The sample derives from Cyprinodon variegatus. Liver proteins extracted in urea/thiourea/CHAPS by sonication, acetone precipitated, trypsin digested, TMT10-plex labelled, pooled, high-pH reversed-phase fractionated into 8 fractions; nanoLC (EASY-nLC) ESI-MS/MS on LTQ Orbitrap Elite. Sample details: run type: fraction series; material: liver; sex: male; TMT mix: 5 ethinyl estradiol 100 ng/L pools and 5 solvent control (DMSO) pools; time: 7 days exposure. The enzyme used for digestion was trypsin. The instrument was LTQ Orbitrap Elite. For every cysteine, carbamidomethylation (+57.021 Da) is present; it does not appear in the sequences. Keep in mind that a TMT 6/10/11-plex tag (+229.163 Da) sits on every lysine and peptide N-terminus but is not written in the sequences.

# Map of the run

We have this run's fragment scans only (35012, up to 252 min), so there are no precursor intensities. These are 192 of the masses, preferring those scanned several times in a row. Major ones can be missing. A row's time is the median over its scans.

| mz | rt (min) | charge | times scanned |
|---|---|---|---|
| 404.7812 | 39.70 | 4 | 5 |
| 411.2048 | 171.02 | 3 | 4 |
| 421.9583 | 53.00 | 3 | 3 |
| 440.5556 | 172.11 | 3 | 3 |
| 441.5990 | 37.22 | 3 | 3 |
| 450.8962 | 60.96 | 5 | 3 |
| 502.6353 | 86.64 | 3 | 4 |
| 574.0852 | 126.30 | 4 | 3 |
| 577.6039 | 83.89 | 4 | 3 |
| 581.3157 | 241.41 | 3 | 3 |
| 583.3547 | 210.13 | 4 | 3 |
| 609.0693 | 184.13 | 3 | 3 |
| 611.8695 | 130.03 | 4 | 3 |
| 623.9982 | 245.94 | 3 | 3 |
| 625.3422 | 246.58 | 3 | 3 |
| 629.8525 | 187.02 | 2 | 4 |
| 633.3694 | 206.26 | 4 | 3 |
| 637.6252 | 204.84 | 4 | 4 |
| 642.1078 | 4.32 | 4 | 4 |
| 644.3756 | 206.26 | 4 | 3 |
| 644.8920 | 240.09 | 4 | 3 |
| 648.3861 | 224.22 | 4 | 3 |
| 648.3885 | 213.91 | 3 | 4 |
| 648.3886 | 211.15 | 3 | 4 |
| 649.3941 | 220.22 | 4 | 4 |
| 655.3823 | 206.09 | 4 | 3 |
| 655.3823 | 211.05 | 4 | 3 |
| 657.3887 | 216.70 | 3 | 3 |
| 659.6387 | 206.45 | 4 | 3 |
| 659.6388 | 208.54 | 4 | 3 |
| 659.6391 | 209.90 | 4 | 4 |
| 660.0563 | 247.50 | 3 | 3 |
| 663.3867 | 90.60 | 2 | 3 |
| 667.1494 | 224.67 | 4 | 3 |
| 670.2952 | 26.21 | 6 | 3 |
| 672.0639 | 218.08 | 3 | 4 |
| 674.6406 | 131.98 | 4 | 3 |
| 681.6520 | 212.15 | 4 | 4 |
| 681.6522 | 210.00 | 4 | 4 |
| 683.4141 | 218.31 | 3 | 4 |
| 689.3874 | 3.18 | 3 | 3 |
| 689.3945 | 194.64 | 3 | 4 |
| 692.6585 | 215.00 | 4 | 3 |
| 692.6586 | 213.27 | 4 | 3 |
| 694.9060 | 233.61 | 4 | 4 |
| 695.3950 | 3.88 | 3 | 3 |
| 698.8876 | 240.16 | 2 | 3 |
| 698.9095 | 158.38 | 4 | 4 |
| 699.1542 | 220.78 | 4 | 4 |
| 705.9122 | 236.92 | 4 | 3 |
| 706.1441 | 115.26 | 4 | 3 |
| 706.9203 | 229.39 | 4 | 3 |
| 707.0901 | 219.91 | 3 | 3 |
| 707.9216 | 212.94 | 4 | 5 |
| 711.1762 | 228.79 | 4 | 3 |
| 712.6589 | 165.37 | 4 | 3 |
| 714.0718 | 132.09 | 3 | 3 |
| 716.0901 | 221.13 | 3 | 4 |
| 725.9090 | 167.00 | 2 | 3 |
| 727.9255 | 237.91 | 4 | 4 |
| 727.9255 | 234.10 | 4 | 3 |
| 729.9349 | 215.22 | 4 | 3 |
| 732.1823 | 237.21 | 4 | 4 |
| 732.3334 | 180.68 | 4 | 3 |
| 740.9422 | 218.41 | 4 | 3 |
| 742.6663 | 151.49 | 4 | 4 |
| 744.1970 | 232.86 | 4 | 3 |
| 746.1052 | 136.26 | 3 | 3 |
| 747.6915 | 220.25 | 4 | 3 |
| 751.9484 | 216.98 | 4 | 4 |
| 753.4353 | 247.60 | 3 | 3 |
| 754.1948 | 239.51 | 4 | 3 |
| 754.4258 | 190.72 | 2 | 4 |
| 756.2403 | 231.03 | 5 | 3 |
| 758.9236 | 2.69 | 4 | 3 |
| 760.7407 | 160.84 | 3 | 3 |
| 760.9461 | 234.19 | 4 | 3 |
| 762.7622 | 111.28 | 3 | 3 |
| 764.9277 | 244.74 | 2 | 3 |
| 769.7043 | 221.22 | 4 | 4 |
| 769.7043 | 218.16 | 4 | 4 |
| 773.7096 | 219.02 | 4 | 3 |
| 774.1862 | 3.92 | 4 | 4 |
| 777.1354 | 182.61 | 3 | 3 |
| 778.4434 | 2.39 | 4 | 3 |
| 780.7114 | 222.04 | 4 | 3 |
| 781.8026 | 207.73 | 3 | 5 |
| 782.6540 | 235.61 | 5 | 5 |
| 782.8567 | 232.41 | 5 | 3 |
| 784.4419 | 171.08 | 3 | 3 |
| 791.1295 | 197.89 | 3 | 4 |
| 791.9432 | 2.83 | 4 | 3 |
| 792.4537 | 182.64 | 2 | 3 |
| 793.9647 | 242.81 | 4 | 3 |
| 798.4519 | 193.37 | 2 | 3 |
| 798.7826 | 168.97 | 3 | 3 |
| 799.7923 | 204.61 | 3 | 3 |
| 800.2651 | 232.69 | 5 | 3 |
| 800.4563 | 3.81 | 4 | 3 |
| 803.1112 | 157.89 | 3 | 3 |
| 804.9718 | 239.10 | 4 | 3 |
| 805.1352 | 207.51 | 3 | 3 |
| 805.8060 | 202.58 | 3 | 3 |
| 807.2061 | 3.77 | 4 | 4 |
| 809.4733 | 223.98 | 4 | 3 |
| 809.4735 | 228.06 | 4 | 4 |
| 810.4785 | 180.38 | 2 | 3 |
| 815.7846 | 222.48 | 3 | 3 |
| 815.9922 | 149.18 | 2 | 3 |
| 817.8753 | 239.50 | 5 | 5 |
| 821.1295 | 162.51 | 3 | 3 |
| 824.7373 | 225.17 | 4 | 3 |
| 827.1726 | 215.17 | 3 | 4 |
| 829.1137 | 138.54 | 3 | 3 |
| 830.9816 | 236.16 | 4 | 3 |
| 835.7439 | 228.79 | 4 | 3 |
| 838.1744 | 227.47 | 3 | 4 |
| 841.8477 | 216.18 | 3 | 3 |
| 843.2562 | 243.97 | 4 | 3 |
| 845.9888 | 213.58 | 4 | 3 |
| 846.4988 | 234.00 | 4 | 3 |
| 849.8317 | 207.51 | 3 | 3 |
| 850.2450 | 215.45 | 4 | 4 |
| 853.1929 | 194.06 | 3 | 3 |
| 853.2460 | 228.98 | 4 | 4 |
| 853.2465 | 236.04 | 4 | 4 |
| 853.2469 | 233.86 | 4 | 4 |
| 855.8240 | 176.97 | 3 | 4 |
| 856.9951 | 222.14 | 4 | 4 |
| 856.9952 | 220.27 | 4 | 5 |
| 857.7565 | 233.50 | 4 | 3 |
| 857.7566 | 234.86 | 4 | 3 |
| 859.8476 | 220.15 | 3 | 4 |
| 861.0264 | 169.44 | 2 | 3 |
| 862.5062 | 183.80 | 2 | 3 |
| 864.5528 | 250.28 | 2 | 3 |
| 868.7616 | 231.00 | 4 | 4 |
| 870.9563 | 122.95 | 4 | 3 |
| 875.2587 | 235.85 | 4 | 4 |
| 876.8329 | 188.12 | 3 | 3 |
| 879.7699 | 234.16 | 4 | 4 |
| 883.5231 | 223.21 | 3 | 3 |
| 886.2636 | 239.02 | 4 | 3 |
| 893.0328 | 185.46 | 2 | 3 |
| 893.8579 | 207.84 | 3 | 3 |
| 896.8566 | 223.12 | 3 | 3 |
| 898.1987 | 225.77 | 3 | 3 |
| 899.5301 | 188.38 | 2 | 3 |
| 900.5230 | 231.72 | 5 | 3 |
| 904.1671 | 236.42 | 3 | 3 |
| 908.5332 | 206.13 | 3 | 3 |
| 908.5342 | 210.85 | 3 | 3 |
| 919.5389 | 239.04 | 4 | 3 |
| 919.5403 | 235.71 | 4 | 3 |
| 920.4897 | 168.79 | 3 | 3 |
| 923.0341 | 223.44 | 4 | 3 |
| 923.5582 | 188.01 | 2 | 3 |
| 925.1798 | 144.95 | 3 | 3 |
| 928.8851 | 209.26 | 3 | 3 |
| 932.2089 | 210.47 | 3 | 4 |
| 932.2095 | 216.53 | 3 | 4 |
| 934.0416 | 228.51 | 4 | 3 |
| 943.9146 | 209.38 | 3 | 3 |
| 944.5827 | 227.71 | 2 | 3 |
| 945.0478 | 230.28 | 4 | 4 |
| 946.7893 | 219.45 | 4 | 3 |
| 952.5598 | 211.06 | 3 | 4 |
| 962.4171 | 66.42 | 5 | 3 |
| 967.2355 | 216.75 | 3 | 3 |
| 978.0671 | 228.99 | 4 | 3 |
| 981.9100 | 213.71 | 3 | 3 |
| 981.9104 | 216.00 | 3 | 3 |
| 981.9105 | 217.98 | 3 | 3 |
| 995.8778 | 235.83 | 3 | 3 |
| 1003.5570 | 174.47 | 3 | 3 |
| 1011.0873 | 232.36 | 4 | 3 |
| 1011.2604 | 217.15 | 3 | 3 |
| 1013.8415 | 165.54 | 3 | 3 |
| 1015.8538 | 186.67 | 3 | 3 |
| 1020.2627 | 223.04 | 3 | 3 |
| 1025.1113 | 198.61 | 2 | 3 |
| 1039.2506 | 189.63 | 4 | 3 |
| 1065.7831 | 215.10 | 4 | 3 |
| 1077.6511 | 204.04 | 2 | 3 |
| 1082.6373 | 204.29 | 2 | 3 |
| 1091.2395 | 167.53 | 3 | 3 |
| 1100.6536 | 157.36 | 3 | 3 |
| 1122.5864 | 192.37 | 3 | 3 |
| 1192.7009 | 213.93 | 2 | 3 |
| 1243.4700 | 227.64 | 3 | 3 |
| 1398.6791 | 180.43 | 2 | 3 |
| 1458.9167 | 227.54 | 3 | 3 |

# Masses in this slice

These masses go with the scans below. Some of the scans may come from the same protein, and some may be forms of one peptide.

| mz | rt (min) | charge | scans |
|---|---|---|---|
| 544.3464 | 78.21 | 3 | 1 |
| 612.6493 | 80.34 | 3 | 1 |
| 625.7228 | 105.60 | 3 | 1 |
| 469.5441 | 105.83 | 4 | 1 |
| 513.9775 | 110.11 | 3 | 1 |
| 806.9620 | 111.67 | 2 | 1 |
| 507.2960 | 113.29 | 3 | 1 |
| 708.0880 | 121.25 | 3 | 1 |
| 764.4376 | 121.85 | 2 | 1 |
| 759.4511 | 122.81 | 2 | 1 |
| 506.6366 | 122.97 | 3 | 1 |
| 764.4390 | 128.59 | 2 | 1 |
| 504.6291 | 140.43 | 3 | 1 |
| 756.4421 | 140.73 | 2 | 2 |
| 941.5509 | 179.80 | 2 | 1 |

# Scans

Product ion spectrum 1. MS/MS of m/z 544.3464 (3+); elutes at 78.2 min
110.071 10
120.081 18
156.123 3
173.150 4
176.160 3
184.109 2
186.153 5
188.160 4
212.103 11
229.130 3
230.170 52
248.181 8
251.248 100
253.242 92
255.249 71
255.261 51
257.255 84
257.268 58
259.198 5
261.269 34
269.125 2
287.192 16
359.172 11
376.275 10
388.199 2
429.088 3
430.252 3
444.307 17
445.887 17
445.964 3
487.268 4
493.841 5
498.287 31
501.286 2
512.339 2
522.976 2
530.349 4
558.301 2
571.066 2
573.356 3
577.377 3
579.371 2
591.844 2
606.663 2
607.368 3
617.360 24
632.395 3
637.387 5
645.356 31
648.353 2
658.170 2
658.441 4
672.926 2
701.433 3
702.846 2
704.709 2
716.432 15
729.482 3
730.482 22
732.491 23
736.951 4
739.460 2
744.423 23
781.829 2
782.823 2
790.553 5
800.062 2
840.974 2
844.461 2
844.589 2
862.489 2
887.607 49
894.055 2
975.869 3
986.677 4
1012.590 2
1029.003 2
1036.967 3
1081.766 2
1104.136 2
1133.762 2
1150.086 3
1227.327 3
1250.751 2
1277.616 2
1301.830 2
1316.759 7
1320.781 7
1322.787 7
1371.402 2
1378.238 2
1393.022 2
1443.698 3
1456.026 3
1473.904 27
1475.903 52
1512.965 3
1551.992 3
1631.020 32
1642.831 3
Peak labels: {"intact tag": 230.170, "y4": 887.607, "parent": 1631.020, "b4": 645.356, "b3": 498.287, "a4": 617.360, "b5": 744.423, "imm. F": 120.081, "y4^2": 444.307, "b1": 287.192, "a5": 716.432, "y1": 376.275, "y5^2": 493.841, "y3": 790.553, "a1": 259.198, "y5": 986.677, "y8^2": 672.926}
Leading candidate: GPNFVPGKK
Probability correct: 99%
Other possibilities: nothing close
Source protein: Eukaryotic translation elongation factor 2 (A0A3Q2CGD0)

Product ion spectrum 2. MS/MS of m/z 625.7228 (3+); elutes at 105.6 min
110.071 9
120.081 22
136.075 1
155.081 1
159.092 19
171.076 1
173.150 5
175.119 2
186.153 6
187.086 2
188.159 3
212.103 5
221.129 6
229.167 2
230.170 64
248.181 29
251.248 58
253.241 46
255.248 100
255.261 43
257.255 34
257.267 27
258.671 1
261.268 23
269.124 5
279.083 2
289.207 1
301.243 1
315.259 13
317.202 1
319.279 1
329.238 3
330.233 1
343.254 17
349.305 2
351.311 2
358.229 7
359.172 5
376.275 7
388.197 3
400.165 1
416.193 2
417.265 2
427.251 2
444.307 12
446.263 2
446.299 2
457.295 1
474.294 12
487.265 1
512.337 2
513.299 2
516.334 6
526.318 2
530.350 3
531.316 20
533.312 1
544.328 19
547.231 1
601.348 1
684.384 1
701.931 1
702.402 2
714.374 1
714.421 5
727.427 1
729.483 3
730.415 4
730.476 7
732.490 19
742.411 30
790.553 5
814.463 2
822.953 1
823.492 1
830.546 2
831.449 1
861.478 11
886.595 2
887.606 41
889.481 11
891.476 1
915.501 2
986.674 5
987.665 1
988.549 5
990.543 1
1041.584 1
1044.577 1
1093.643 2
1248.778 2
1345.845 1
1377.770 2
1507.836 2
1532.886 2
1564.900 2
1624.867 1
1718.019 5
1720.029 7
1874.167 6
Against scan 1, this peptide measures about 244.13 Da heavier. The peaks in common include scan 1's y1, y3, y4, y4^2 and y5. Shifted by that mass: that scan's b1 to 531.316 (b3 here), b3 to 742.411 (b5 here), b4 to 889.481 (b6 here), b5 to 988.549 (b7 here).
Peak labels: {"intact tag": 230.170, "y4": 887.606, "b5": 742.411, "imm. F": 120.081, "b3": 531.316, "b1": 343.254, "a1": 315.259, "b2": 474.294, "y4^2": 444.307, "b6": 889.481, "y1": 376.275, "a5": 714.421, "int(GPN)": 269.124, "b7": 988.549, "int(PNF)": 359.172, "y3": 790.553, "y5": 986.674, "int(GPNF)": 416.193, "int(PGK)": 512.337, "a2": 446.299, "int(MGPN)": 400.165}
Leading candidate: IMGPNFVPGKK
Probability correct: 99%
Other possibilities: nothing close
Source protein: Eukaryotic translation elongation factor 2 (A0A3Q2CGD0)

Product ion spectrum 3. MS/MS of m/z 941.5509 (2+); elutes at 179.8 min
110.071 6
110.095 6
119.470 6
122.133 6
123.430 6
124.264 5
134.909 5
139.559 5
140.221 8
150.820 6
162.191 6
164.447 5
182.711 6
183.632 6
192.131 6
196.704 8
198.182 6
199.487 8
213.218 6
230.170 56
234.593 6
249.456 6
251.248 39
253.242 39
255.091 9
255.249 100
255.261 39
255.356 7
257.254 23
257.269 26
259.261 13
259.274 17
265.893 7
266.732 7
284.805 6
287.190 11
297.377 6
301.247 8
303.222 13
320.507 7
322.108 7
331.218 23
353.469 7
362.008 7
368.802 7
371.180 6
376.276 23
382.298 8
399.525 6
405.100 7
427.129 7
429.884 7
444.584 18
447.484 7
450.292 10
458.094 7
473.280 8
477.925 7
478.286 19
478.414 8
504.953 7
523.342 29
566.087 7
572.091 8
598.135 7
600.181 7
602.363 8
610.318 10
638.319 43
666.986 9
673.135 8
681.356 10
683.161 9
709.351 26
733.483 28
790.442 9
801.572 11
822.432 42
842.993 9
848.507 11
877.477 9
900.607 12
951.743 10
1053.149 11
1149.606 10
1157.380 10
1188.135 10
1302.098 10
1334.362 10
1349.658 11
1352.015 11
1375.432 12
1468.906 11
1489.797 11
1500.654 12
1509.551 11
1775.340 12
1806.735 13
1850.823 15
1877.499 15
Peak labels: {"intact tag": 230.170, "b3": 638.319, "b5": 822.432, "y2": 523.342, "y4": 733.483, "b4": 709.351, "y1": 376.276, "b1": 331.218, "b2": 478.286, "a1": 303.222, "y5": 848.507, "a2": 450.292, "a4": 681.356, "a3": 610.318, "b8": 1149.606}
Leading candidate: TFCALVLDPIFK
Probability correct: 99%
Other possibilities: nothing close
Source protein: Eukaryotic translation elongation factor 2 (A0A3Q2CGD0)

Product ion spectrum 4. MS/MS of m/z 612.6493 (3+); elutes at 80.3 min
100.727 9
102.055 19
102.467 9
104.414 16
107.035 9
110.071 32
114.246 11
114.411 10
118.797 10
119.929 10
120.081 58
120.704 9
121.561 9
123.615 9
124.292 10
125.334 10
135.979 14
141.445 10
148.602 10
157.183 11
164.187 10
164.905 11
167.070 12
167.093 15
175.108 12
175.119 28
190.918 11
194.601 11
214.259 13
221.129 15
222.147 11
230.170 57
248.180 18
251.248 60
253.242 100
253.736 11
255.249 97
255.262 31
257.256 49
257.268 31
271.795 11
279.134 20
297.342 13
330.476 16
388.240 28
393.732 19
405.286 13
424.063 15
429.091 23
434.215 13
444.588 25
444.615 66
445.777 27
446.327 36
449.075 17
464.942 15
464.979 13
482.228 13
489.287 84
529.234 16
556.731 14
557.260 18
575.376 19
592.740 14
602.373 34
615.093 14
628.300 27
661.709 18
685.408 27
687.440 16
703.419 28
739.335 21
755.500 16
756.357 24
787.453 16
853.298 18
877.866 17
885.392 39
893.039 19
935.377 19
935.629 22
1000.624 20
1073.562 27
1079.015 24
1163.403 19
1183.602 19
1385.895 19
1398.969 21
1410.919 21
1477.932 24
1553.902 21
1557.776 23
Peak labels: {"b3": 489.287, "imm. F": 120.081, "intact tag": 230.170, "y7": 885.392, "b4": 602.373, "imm. H": 110.071, "y1": 175.119, "b2": 388.240, "b5": 703.419, "y5": 628.300, "b5-H2O": 685.408, "y6": 756.357, "y6-NH3": 739.335, "y4^2": 279.134, "imm. E": 102.055, "y4": 557.260}
Leading candidate: TGTITTFEQAHNMR
Probability correct: 99%
Other possibilities: nothing close
Source protein: Eukaryotic translation elongation factor 2 (A0A3Q2CGD0)

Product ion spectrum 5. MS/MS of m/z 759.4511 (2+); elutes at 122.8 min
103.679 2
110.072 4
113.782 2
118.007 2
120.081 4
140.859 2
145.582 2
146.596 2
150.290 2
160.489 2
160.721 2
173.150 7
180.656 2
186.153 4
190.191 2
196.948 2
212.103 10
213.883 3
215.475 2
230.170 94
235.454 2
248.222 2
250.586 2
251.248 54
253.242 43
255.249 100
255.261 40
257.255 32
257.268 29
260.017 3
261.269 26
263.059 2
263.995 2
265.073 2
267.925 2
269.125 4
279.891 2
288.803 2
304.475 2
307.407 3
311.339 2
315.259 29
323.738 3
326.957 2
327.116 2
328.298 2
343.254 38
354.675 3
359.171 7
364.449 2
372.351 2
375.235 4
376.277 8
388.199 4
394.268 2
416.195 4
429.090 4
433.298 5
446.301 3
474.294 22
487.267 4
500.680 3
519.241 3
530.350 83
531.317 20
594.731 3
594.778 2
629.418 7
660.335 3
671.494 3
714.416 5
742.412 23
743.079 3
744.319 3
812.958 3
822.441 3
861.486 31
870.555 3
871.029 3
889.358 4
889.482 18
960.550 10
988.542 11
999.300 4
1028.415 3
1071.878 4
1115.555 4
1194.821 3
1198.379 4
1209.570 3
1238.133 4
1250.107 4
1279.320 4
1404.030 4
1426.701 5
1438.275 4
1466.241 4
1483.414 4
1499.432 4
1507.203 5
Compared with scan 2, the neutral mass is about 357.26 Da lighter. The peaks in common include scan 2's b1, b2, b3, b5, b6, b7 and y1. Moved by the same mass: that scan's y3 to 433.298 (y2 here), y4 to 530.350 (y3 here), y5 to 629.418 (y4 here).
Peak labels: {"intact tag": 230.170, "y3": 530.350, "b1": 343.254, "a6": 861.486, "a1": 315.259, "b5": 742.412, "b2": 474.294, "b3": 531.317, "b6": 889.482, "b7": 988.542, "a7": 960.550, "y1": 376.277, "int(PNF)": 359.171, "y4": 629.418, "y2": 433.298, "a5": 714.416, "int(GPN)": 269.125, "int(GPNF)": 416.195, "imm. F": 120.081, "a2": 446.301}
Leading candidate: IMGPNFVPGK
Probability correct: 99%
Other possibilities: nothing close
Source protein: Eukaryotic translation elongation factor 2 (A0A3Q2CGD0)

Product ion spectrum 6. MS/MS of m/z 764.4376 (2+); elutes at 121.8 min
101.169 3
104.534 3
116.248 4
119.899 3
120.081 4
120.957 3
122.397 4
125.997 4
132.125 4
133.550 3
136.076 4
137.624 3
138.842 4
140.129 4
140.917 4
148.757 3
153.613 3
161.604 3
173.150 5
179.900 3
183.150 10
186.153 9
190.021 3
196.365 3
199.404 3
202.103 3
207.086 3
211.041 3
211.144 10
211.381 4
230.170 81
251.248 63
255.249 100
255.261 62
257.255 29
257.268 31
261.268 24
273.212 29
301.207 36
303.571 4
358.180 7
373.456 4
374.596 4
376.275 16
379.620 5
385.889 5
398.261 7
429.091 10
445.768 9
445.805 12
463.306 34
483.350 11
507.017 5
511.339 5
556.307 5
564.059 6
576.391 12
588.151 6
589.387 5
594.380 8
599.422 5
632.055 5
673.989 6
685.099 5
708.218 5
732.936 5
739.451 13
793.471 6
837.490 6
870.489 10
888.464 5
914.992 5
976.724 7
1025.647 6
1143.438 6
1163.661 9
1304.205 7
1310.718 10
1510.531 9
Peak labels: {"intact tag": 230.170, "b1": 301.207, "y2": 463.306, "a1": 273.212, "y1": 376.275, "y4": 739.451, "y3": 576.391, "a3": 483.350, "y5": 870.489, "y8-CH4SO": 1163.661, "b4-CH4SO": 594.380, "b2": 398.261, "b3": 511.339, "imm. Y": 136.076}
Leading candidate: APLM[+15.9949]MYISK
Probability correct: 95%
Other possibilities: nothing close
Source protein: Eukaryotic translation elongation factor 2 (A0A3Q2CGD0)

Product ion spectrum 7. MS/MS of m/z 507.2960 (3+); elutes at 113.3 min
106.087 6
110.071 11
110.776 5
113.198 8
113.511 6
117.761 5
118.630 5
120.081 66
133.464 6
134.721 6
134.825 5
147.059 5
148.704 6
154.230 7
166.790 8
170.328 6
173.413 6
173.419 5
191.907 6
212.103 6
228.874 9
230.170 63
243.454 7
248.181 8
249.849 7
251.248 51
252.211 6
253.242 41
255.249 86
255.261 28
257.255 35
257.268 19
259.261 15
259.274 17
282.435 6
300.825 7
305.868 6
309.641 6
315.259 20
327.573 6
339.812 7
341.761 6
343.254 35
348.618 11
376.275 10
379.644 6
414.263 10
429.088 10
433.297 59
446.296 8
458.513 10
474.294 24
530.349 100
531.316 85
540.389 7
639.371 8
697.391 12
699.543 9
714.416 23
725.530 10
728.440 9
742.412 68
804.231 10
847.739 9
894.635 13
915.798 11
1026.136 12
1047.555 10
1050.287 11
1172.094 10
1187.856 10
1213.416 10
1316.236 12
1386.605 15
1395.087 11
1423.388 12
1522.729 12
Peak labels: {"y3": 530.349, "b3": 531.316, "b5": 742.412, "imm. F": 120.081, "intact tag": 230.170, "y2": 433.297, "b1": 343.254, "b2": 474.294, "a5": 714.416, "a1": 315.259, "y1": 376.275, "a2": 446.296}
Leading candidate: IMGPNFTPGK
Probability correct: 99%
Other possibilities: nothing close
Source protein: a variant or close relative of Eukaryotic translation elongation factor 2 (A0A3Q2CGD0)

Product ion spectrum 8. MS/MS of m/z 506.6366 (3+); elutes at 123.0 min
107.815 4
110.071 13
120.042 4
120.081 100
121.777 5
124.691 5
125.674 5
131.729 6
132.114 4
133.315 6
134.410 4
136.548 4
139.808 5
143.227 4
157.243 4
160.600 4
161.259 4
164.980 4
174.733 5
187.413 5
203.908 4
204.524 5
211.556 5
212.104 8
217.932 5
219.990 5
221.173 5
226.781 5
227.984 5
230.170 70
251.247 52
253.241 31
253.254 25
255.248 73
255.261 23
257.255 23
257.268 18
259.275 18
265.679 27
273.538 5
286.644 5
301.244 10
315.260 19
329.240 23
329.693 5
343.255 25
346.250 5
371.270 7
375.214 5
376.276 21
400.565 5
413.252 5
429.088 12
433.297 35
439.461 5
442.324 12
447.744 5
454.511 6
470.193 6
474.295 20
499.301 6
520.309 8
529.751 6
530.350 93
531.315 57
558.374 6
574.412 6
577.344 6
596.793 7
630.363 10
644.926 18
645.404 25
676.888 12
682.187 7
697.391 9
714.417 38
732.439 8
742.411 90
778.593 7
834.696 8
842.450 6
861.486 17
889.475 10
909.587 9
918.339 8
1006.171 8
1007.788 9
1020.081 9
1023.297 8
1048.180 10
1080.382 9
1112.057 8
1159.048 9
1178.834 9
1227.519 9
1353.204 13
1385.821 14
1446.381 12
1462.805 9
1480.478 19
The same neutral mass as scan 5, in a different charge state and at about the same time. Recurring here: scan 5's b1, b2, b3, b5, b6, y1, y2 and y3.
Peak labels: {"imm. F": 120.081, "y3": 530.350, "b5": 742.411, "intact tag": 230.170, "b3": 531.315, "a5": 714.417, "y2": 433.297, "y3^2": 265.679, "b1": 343.255, "y1": 376.276, "b2": 474.295, "a1": 315.260, "a6": 861.486, "b6": 889.475}
Leading candidate: IMGPNFVPGK
Probability correct: 99%
Other possibilities: nothing close
Source protein: Eukaryotic translation elongation factor 2 (A0A3Q2CGD0)

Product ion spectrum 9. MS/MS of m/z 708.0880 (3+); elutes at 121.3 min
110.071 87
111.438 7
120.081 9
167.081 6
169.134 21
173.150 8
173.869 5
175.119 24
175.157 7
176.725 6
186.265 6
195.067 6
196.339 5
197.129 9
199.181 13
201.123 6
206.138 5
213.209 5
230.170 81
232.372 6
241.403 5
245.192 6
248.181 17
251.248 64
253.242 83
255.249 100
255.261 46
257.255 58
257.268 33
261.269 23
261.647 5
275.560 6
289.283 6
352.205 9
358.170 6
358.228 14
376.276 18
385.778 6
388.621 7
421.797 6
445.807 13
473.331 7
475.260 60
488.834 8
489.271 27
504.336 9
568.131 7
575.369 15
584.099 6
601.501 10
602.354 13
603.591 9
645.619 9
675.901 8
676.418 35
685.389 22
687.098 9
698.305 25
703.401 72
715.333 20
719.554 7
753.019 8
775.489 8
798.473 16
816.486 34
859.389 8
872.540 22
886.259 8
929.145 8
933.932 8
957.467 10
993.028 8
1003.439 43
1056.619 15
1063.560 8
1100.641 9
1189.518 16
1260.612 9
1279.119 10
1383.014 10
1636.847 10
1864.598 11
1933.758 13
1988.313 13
Peak labels: {"imm. H": 110.071, "intact tag": 230.170, "b4": 703.401, "y4": 676.418, "b5": 816.486, "b2": 489.271, "y6": 872.540, "b4-H2O": 685.389, "y1": 376.276, "b5-H2O": 798.473, "y3": 575.369, "y8": 1056.619, "b1": 358.228, "b3": 602.354, "y2": 504.336, "y5": 775.489}
Leading candidate: QMITIHLPSPVTAQK
Probability correct: 99%
Other possibilities: nothing close
Source protein: Eukaryotic translation elongation factor 2 (A0A3Q2CGD0)

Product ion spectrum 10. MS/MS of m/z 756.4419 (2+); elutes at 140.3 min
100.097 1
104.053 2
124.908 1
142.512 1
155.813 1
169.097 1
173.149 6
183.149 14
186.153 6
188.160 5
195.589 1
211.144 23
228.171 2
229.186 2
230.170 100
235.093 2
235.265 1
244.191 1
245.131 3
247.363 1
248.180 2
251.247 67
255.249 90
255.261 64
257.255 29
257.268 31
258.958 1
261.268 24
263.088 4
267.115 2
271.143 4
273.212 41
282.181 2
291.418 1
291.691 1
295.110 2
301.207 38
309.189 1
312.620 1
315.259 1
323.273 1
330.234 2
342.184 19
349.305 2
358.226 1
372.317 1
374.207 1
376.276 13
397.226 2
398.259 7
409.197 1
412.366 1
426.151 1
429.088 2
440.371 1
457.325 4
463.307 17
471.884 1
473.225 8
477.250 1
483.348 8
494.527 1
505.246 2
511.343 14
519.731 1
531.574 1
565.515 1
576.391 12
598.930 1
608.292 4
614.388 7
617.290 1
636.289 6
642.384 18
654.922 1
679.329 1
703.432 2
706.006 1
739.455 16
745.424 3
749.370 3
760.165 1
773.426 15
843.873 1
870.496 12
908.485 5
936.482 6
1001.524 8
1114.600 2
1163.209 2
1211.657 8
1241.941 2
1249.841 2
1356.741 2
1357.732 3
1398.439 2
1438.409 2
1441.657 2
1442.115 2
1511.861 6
Relative to scan 6, this peptide measures about 15.99 Da lighter. The peaks in common include scan 6's b1, b2, b3, y1, y2, y3, y4 and y5.
Peak labels: {"intact tag": 230.170, "a1": 273.212, "b1": 301.207, "int(PLM)": 342.184, "b4": 642.384, "y2": 463.307, "y4": 739.455, "b5": 773.426, "b3": 511.343, "y1": 376.276, "y3": 576.391, "y5": 870.496, "a3": 483.348, "int(PLMM)": 473.225, "a4": 614.388, "b2": 398.259, "int(PLMMY)": 636.289, "b6": 936.482, "int(PLMMYI)": 749.370, "imm. M": 104.053, "int(MMY)": 426.151}
Leading candidate: APLMMYISK
Probability correct: 99%
Other possibilities: nothing close
Source protein: Eukaryotic translation elongation factor 2 (A0A3Q2CGD0)

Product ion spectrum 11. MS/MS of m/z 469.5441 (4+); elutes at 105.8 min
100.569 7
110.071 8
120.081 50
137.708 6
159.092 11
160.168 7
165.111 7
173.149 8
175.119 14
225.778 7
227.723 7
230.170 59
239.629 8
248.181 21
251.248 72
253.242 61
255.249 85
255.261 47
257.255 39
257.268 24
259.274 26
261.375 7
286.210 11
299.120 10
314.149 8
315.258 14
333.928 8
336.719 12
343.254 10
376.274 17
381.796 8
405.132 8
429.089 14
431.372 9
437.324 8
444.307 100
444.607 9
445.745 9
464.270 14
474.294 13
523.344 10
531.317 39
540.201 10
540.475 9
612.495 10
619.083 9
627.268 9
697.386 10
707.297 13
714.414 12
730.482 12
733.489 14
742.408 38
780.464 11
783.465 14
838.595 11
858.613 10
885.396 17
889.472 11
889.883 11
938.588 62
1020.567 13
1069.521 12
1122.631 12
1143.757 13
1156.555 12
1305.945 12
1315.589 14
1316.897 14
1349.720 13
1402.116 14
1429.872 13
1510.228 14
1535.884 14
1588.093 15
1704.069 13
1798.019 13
Same neutral mass as scan 2, in a different charge state and at about the same time. Shared peaks include that scan's b1, b2, b3, b5, b6, y1 and y4^2.
Peak labels: {"y4^2": 444.307, "intact tag": 230.170, "imm. F": 120.081, "b3": 531.317, "b5": 742.408, "y1": 376.274, "a1": 315.258, "b2": 474.294, "a5": 714.414, "b6": 889.472, "b1": 343.254}
Leading candidate: IMGPNFVPGKK
Probability correct: 99%
Other possibilities: nothing close
Source protein: Eukaryotic translation elongation factor 2 (A0A3Q2CGD0)

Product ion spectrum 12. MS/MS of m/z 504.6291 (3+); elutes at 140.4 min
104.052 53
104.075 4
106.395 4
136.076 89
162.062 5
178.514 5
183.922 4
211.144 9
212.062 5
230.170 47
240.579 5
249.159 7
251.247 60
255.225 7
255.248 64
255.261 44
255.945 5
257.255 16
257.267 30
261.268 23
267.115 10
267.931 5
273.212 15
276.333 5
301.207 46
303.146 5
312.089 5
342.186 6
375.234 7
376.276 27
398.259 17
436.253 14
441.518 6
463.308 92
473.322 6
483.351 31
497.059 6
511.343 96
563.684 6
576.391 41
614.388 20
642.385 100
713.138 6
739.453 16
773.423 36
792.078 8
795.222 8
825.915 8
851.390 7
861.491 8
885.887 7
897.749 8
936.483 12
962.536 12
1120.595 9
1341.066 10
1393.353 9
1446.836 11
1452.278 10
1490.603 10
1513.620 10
Same neutral mass as scan 10, at another charge and at about the same time. Recurring here: that scan's b3, b4, b5, b6, y1, y2, y3 and y4.
Peak labels: {"b4": 642.385, "b3": 511.343, "y2": 463.308, "imm. Y": 136.076, "imm. M": 104.052, "intact tag": 230.170, "b1": 301.207, "y3": 576.391, "b5": 773.423, "a3": 483.351, "y1": 376.276, "a4": 614.388, "b2": 398.259, "y4": 739.453, "a1": 273.212, "b6": 936.483, "int(PL)": 211.144, "int(PLM)": 342.186}
Leading candidate: APLMMYISK
Probability correct: 99%
Other possibilities: nothing close
Source protein: Eukaryotic translation elongation factor 2 (A0A3Q2CGD0)

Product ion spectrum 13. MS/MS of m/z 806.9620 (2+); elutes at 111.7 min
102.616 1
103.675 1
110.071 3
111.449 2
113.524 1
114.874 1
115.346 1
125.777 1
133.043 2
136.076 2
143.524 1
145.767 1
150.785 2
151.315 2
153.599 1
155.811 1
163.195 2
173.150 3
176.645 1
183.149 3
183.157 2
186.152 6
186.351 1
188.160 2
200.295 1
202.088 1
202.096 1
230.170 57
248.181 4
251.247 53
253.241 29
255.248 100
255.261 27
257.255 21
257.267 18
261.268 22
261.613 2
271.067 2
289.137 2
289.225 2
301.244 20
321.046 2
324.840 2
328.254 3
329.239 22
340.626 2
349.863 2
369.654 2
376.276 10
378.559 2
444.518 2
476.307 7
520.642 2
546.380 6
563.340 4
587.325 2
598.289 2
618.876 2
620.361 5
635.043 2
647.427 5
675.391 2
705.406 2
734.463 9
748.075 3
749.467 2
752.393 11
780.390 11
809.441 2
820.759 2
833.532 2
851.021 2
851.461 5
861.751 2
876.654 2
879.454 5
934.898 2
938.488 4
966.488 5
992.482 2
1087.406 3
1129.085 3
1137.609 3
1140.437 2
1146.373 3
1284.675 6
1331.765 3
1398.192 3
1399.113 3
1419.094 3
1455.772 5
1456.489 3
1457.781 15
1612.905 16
Peak labels: {"intact tag": 230.170, "b1": 329.239, "a1": 301.244, "parent": 1612.905, "a5": 752.393, "b5": 780.390, "y1": 376.276, "y5": 734.463, "b2": 476.307, "y10": 1284.675, "y3": 546.380, "y4": 647.427, "a6": 851.461, "b7": 966.488, "b6": 879.454, "b4": 620.361, "b3": 563.340, "y9": 1137.609, "imm. C(cam)": 133.043, "y6": 833.532}
Leading candidate: VFSGCVSTGLK
Probability correct: 99%
Other possibilities: nothing close
Source protein: a variant or close relative of Eukaryotic translation elongation factor 2 (A0A3Q2CGD0)

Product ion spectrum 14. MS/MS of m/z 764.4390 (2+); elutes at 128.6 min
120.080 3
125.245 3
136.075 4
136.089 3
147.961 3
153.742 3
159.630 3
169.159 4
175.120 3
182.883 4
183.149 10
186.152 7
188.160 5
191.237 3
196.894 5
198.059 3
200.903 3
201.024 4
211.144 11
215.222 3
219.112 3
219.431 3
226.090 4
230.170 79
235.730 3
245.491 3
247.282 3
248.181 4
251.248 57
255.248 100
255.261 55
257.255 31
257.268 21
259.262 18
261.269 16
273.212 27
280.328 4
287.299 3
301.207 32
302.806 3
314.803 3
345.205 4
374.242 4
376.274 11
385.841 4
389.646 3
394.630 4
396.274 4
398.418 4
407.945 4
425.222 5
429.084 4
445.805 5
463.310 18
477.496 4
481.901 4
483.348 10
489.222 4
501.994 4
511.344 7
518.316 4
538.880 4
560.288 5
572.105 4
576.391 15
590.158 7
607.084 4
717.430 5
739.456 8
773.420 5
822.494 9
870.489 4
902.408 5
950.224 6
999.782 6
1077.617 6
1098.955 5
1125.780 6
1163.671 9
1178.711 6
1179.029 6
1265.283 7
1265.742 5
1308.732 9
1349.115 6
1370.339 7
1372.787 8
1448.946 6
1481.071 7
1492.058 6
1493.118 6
Same precursor as scan 6, but 7 min later. Recurring here: that scan's b1, b3, y1, y2, y3, y4 and y5.
Peak labels: {"intact tag": 230.170, "b1": 301.207, "a1": 273.212, "y2": 463.310, "y3": 576.391, "y1": 376.274, "a3": 483.348, "y8-CH4SO": 1163.671, "y4": 739.456, "b3": 511.344, "imm. Y": 136.075, "y5": 870.489}
Leading candidate: APLM[+15.9949]MYISK
Probability correct: 95%
Other possibilities: nothing close
Source protein: Eukaryotic translation elongation factor 2 (A0A3Q2CGD0)

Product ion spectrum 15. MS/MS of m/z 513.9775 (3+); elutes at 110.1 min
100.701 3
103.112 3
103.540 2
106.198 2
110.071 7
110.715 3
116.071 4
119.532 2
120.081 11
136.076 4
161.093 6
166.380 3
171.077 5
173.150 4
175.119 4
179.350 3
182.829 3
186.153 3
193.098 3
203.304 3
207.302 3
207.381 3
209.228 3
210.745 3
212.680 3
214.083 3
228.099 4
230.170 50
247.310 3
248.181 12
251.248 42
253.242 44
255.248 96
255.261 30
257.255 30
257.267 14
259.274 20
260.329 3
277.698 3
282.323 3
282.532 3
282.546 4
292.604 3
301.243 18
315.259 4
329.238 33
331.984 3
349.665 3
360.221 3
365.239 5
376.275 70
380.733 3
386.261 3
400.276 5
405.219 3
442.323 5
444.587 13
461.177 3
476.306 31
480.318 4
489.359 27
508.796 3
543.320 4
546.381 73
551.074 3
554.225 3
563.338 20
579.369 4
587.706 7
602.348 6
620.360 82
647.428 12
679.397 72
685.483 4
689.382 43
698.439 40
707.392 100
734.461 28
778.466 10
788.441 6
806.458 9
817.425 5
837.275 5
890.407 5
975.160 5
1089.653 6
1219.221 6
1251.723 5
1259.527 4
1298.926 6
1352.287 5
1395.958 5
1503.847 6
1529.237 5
Peak labels: {"b5": 707.392, "b4": 620.360, "y3": 546.381, "a5": 679.397, "y1": 376.275, "intact tag": 230.170, "b5-H2O": 689.382, "b1": 329.238, "b2": 476.306, "y5": 734.461, "y2": 489.359, "b3": 563.338, "a1": 301.243, "y4": 647.428, "imm. F": 120.081, "a6": 778.466, "b6": 806.458, "b4-H2O": 602.348}
Leading candidate: VFSGSVSTGLK
Probability correct: 99%
Other possibilities: nothing close
Source protein: Eukaryotic translation elongation factor 2 (A0A3Q2CGD0)

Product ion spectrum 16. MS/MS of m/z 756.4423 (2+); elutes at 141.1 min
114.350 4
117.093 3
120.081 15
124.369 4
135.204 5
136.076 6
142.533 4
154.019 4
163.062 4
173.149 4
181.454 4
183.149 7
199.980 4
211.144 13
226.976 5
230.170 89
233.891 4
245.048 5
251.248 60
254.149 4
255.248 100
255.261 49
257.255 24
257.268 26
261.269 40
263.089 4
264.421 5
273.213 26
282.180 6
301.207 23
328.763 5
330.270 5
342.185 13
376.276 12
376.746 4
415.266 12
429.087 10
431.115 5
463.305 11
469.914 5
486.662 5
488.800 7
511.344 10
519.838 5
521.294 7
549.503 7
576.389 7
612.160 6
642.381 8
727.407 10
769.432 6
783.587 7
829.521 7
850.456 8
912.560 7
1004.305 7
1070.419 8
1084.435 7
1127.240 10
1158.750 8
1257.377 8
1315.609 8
Same precursor as scan 10. The peaks in common include that scan's b1, b3, b4, y1, y2 and y3.
Peak labels: {"intact tag": 230.170, "a1": 273.213, "b1": 301.207, "y1": 376.276, "y2": 463.305, "b3": 511.344, "b4": 642.381, "y3": 576.389, "imm. Y": 136.076}
Leading candidate: APLMMYISK
Probability correct: 90%
Other possibilities: nothing close
Source protein: Eukaryotic translation elongation factor 2 (A0A3Q2CGD0)

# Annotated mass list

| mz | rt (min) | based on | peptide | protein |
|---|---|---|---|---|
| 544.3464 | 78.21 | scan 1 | GPNFVPGKK | Eukaryotic translation elongation factor 2 (A0A3Q2CGD0) |
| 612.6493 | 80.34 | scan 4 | TGTITTFEQAHNMR | Eukaryotic translation elongation factor 2 (A0A3Q2CGD0) |
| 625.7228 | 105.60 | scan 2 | IMGPNFVPGKK | Eukaryotic translation elongation factor 2 (A0A3Q2CGD0) |
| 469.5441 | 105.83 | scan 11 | IMGPNFVPGKK | Eukaryotic translation elongation factor 2 (A0A3Q2CGD0) |
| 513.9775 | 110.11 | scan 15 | VFSGSVSTGLK | Eukaryotic translation elongation factor 2 (A0A3Q2CGD0) |
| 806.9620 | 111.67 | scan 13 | VFSGCVSTGLK | a variant or close relative of Eukaryotic translation elongation factor 2 (A0A3Q2CGD0) |
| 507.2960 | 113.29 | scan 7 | IMGPNFTPGK | a variant or close relative of Eukaryotic translation elongation factor 2 (A0A3Q2CGD0) |
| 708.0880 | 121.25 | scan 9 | QMITIHLPSPVTAQK | Eukaryotic translation elongation factor 2 (A0A3Q2CGD0) |
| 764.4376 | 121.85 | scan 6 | APLM[+15.9949]MYISK | Eukaryotic translation elongation factor 2 (A0A3Q2CGD0) |
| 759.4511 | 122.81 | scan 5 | IMGPNFVPGK | Eukaryotic translation elongation factor 2 (A0A3Q2CGD0) |
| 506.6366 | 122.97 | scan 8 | IMGPNFVPGK | Eukaryotic translation elongation factor 2 (A0A3Q2CGD0) |
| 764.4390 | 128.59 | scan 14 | APLM[+15.9949]MYISK | Eukaryotic translation elongation factor 2 (A0A3Q2CGD0) |
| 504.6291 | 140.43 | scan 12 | APLMMYISK | Eukaryotic translation elongation factor 2 (A0A3Q2CGD0) |
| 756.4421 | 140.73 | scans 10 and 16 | APLMMYISK | Eukaryotic translation elongation factor 2 (A0A3Q2CGD0) |
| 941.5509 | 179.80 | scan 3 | TFCALVLDPIFK | Eukaryotic translation elongation factor 2 (A0A3Q2CGD0) |

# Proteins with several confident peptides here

- Scans 1, 2, 3, 4, 5, 6, 7, 8, 9, 10, 11, 12, 13, 14, 15 and 16: 10 peptides of Eukaryotic translation elongation factor 2 (A0A3Q2CGD0) or of its close relatives.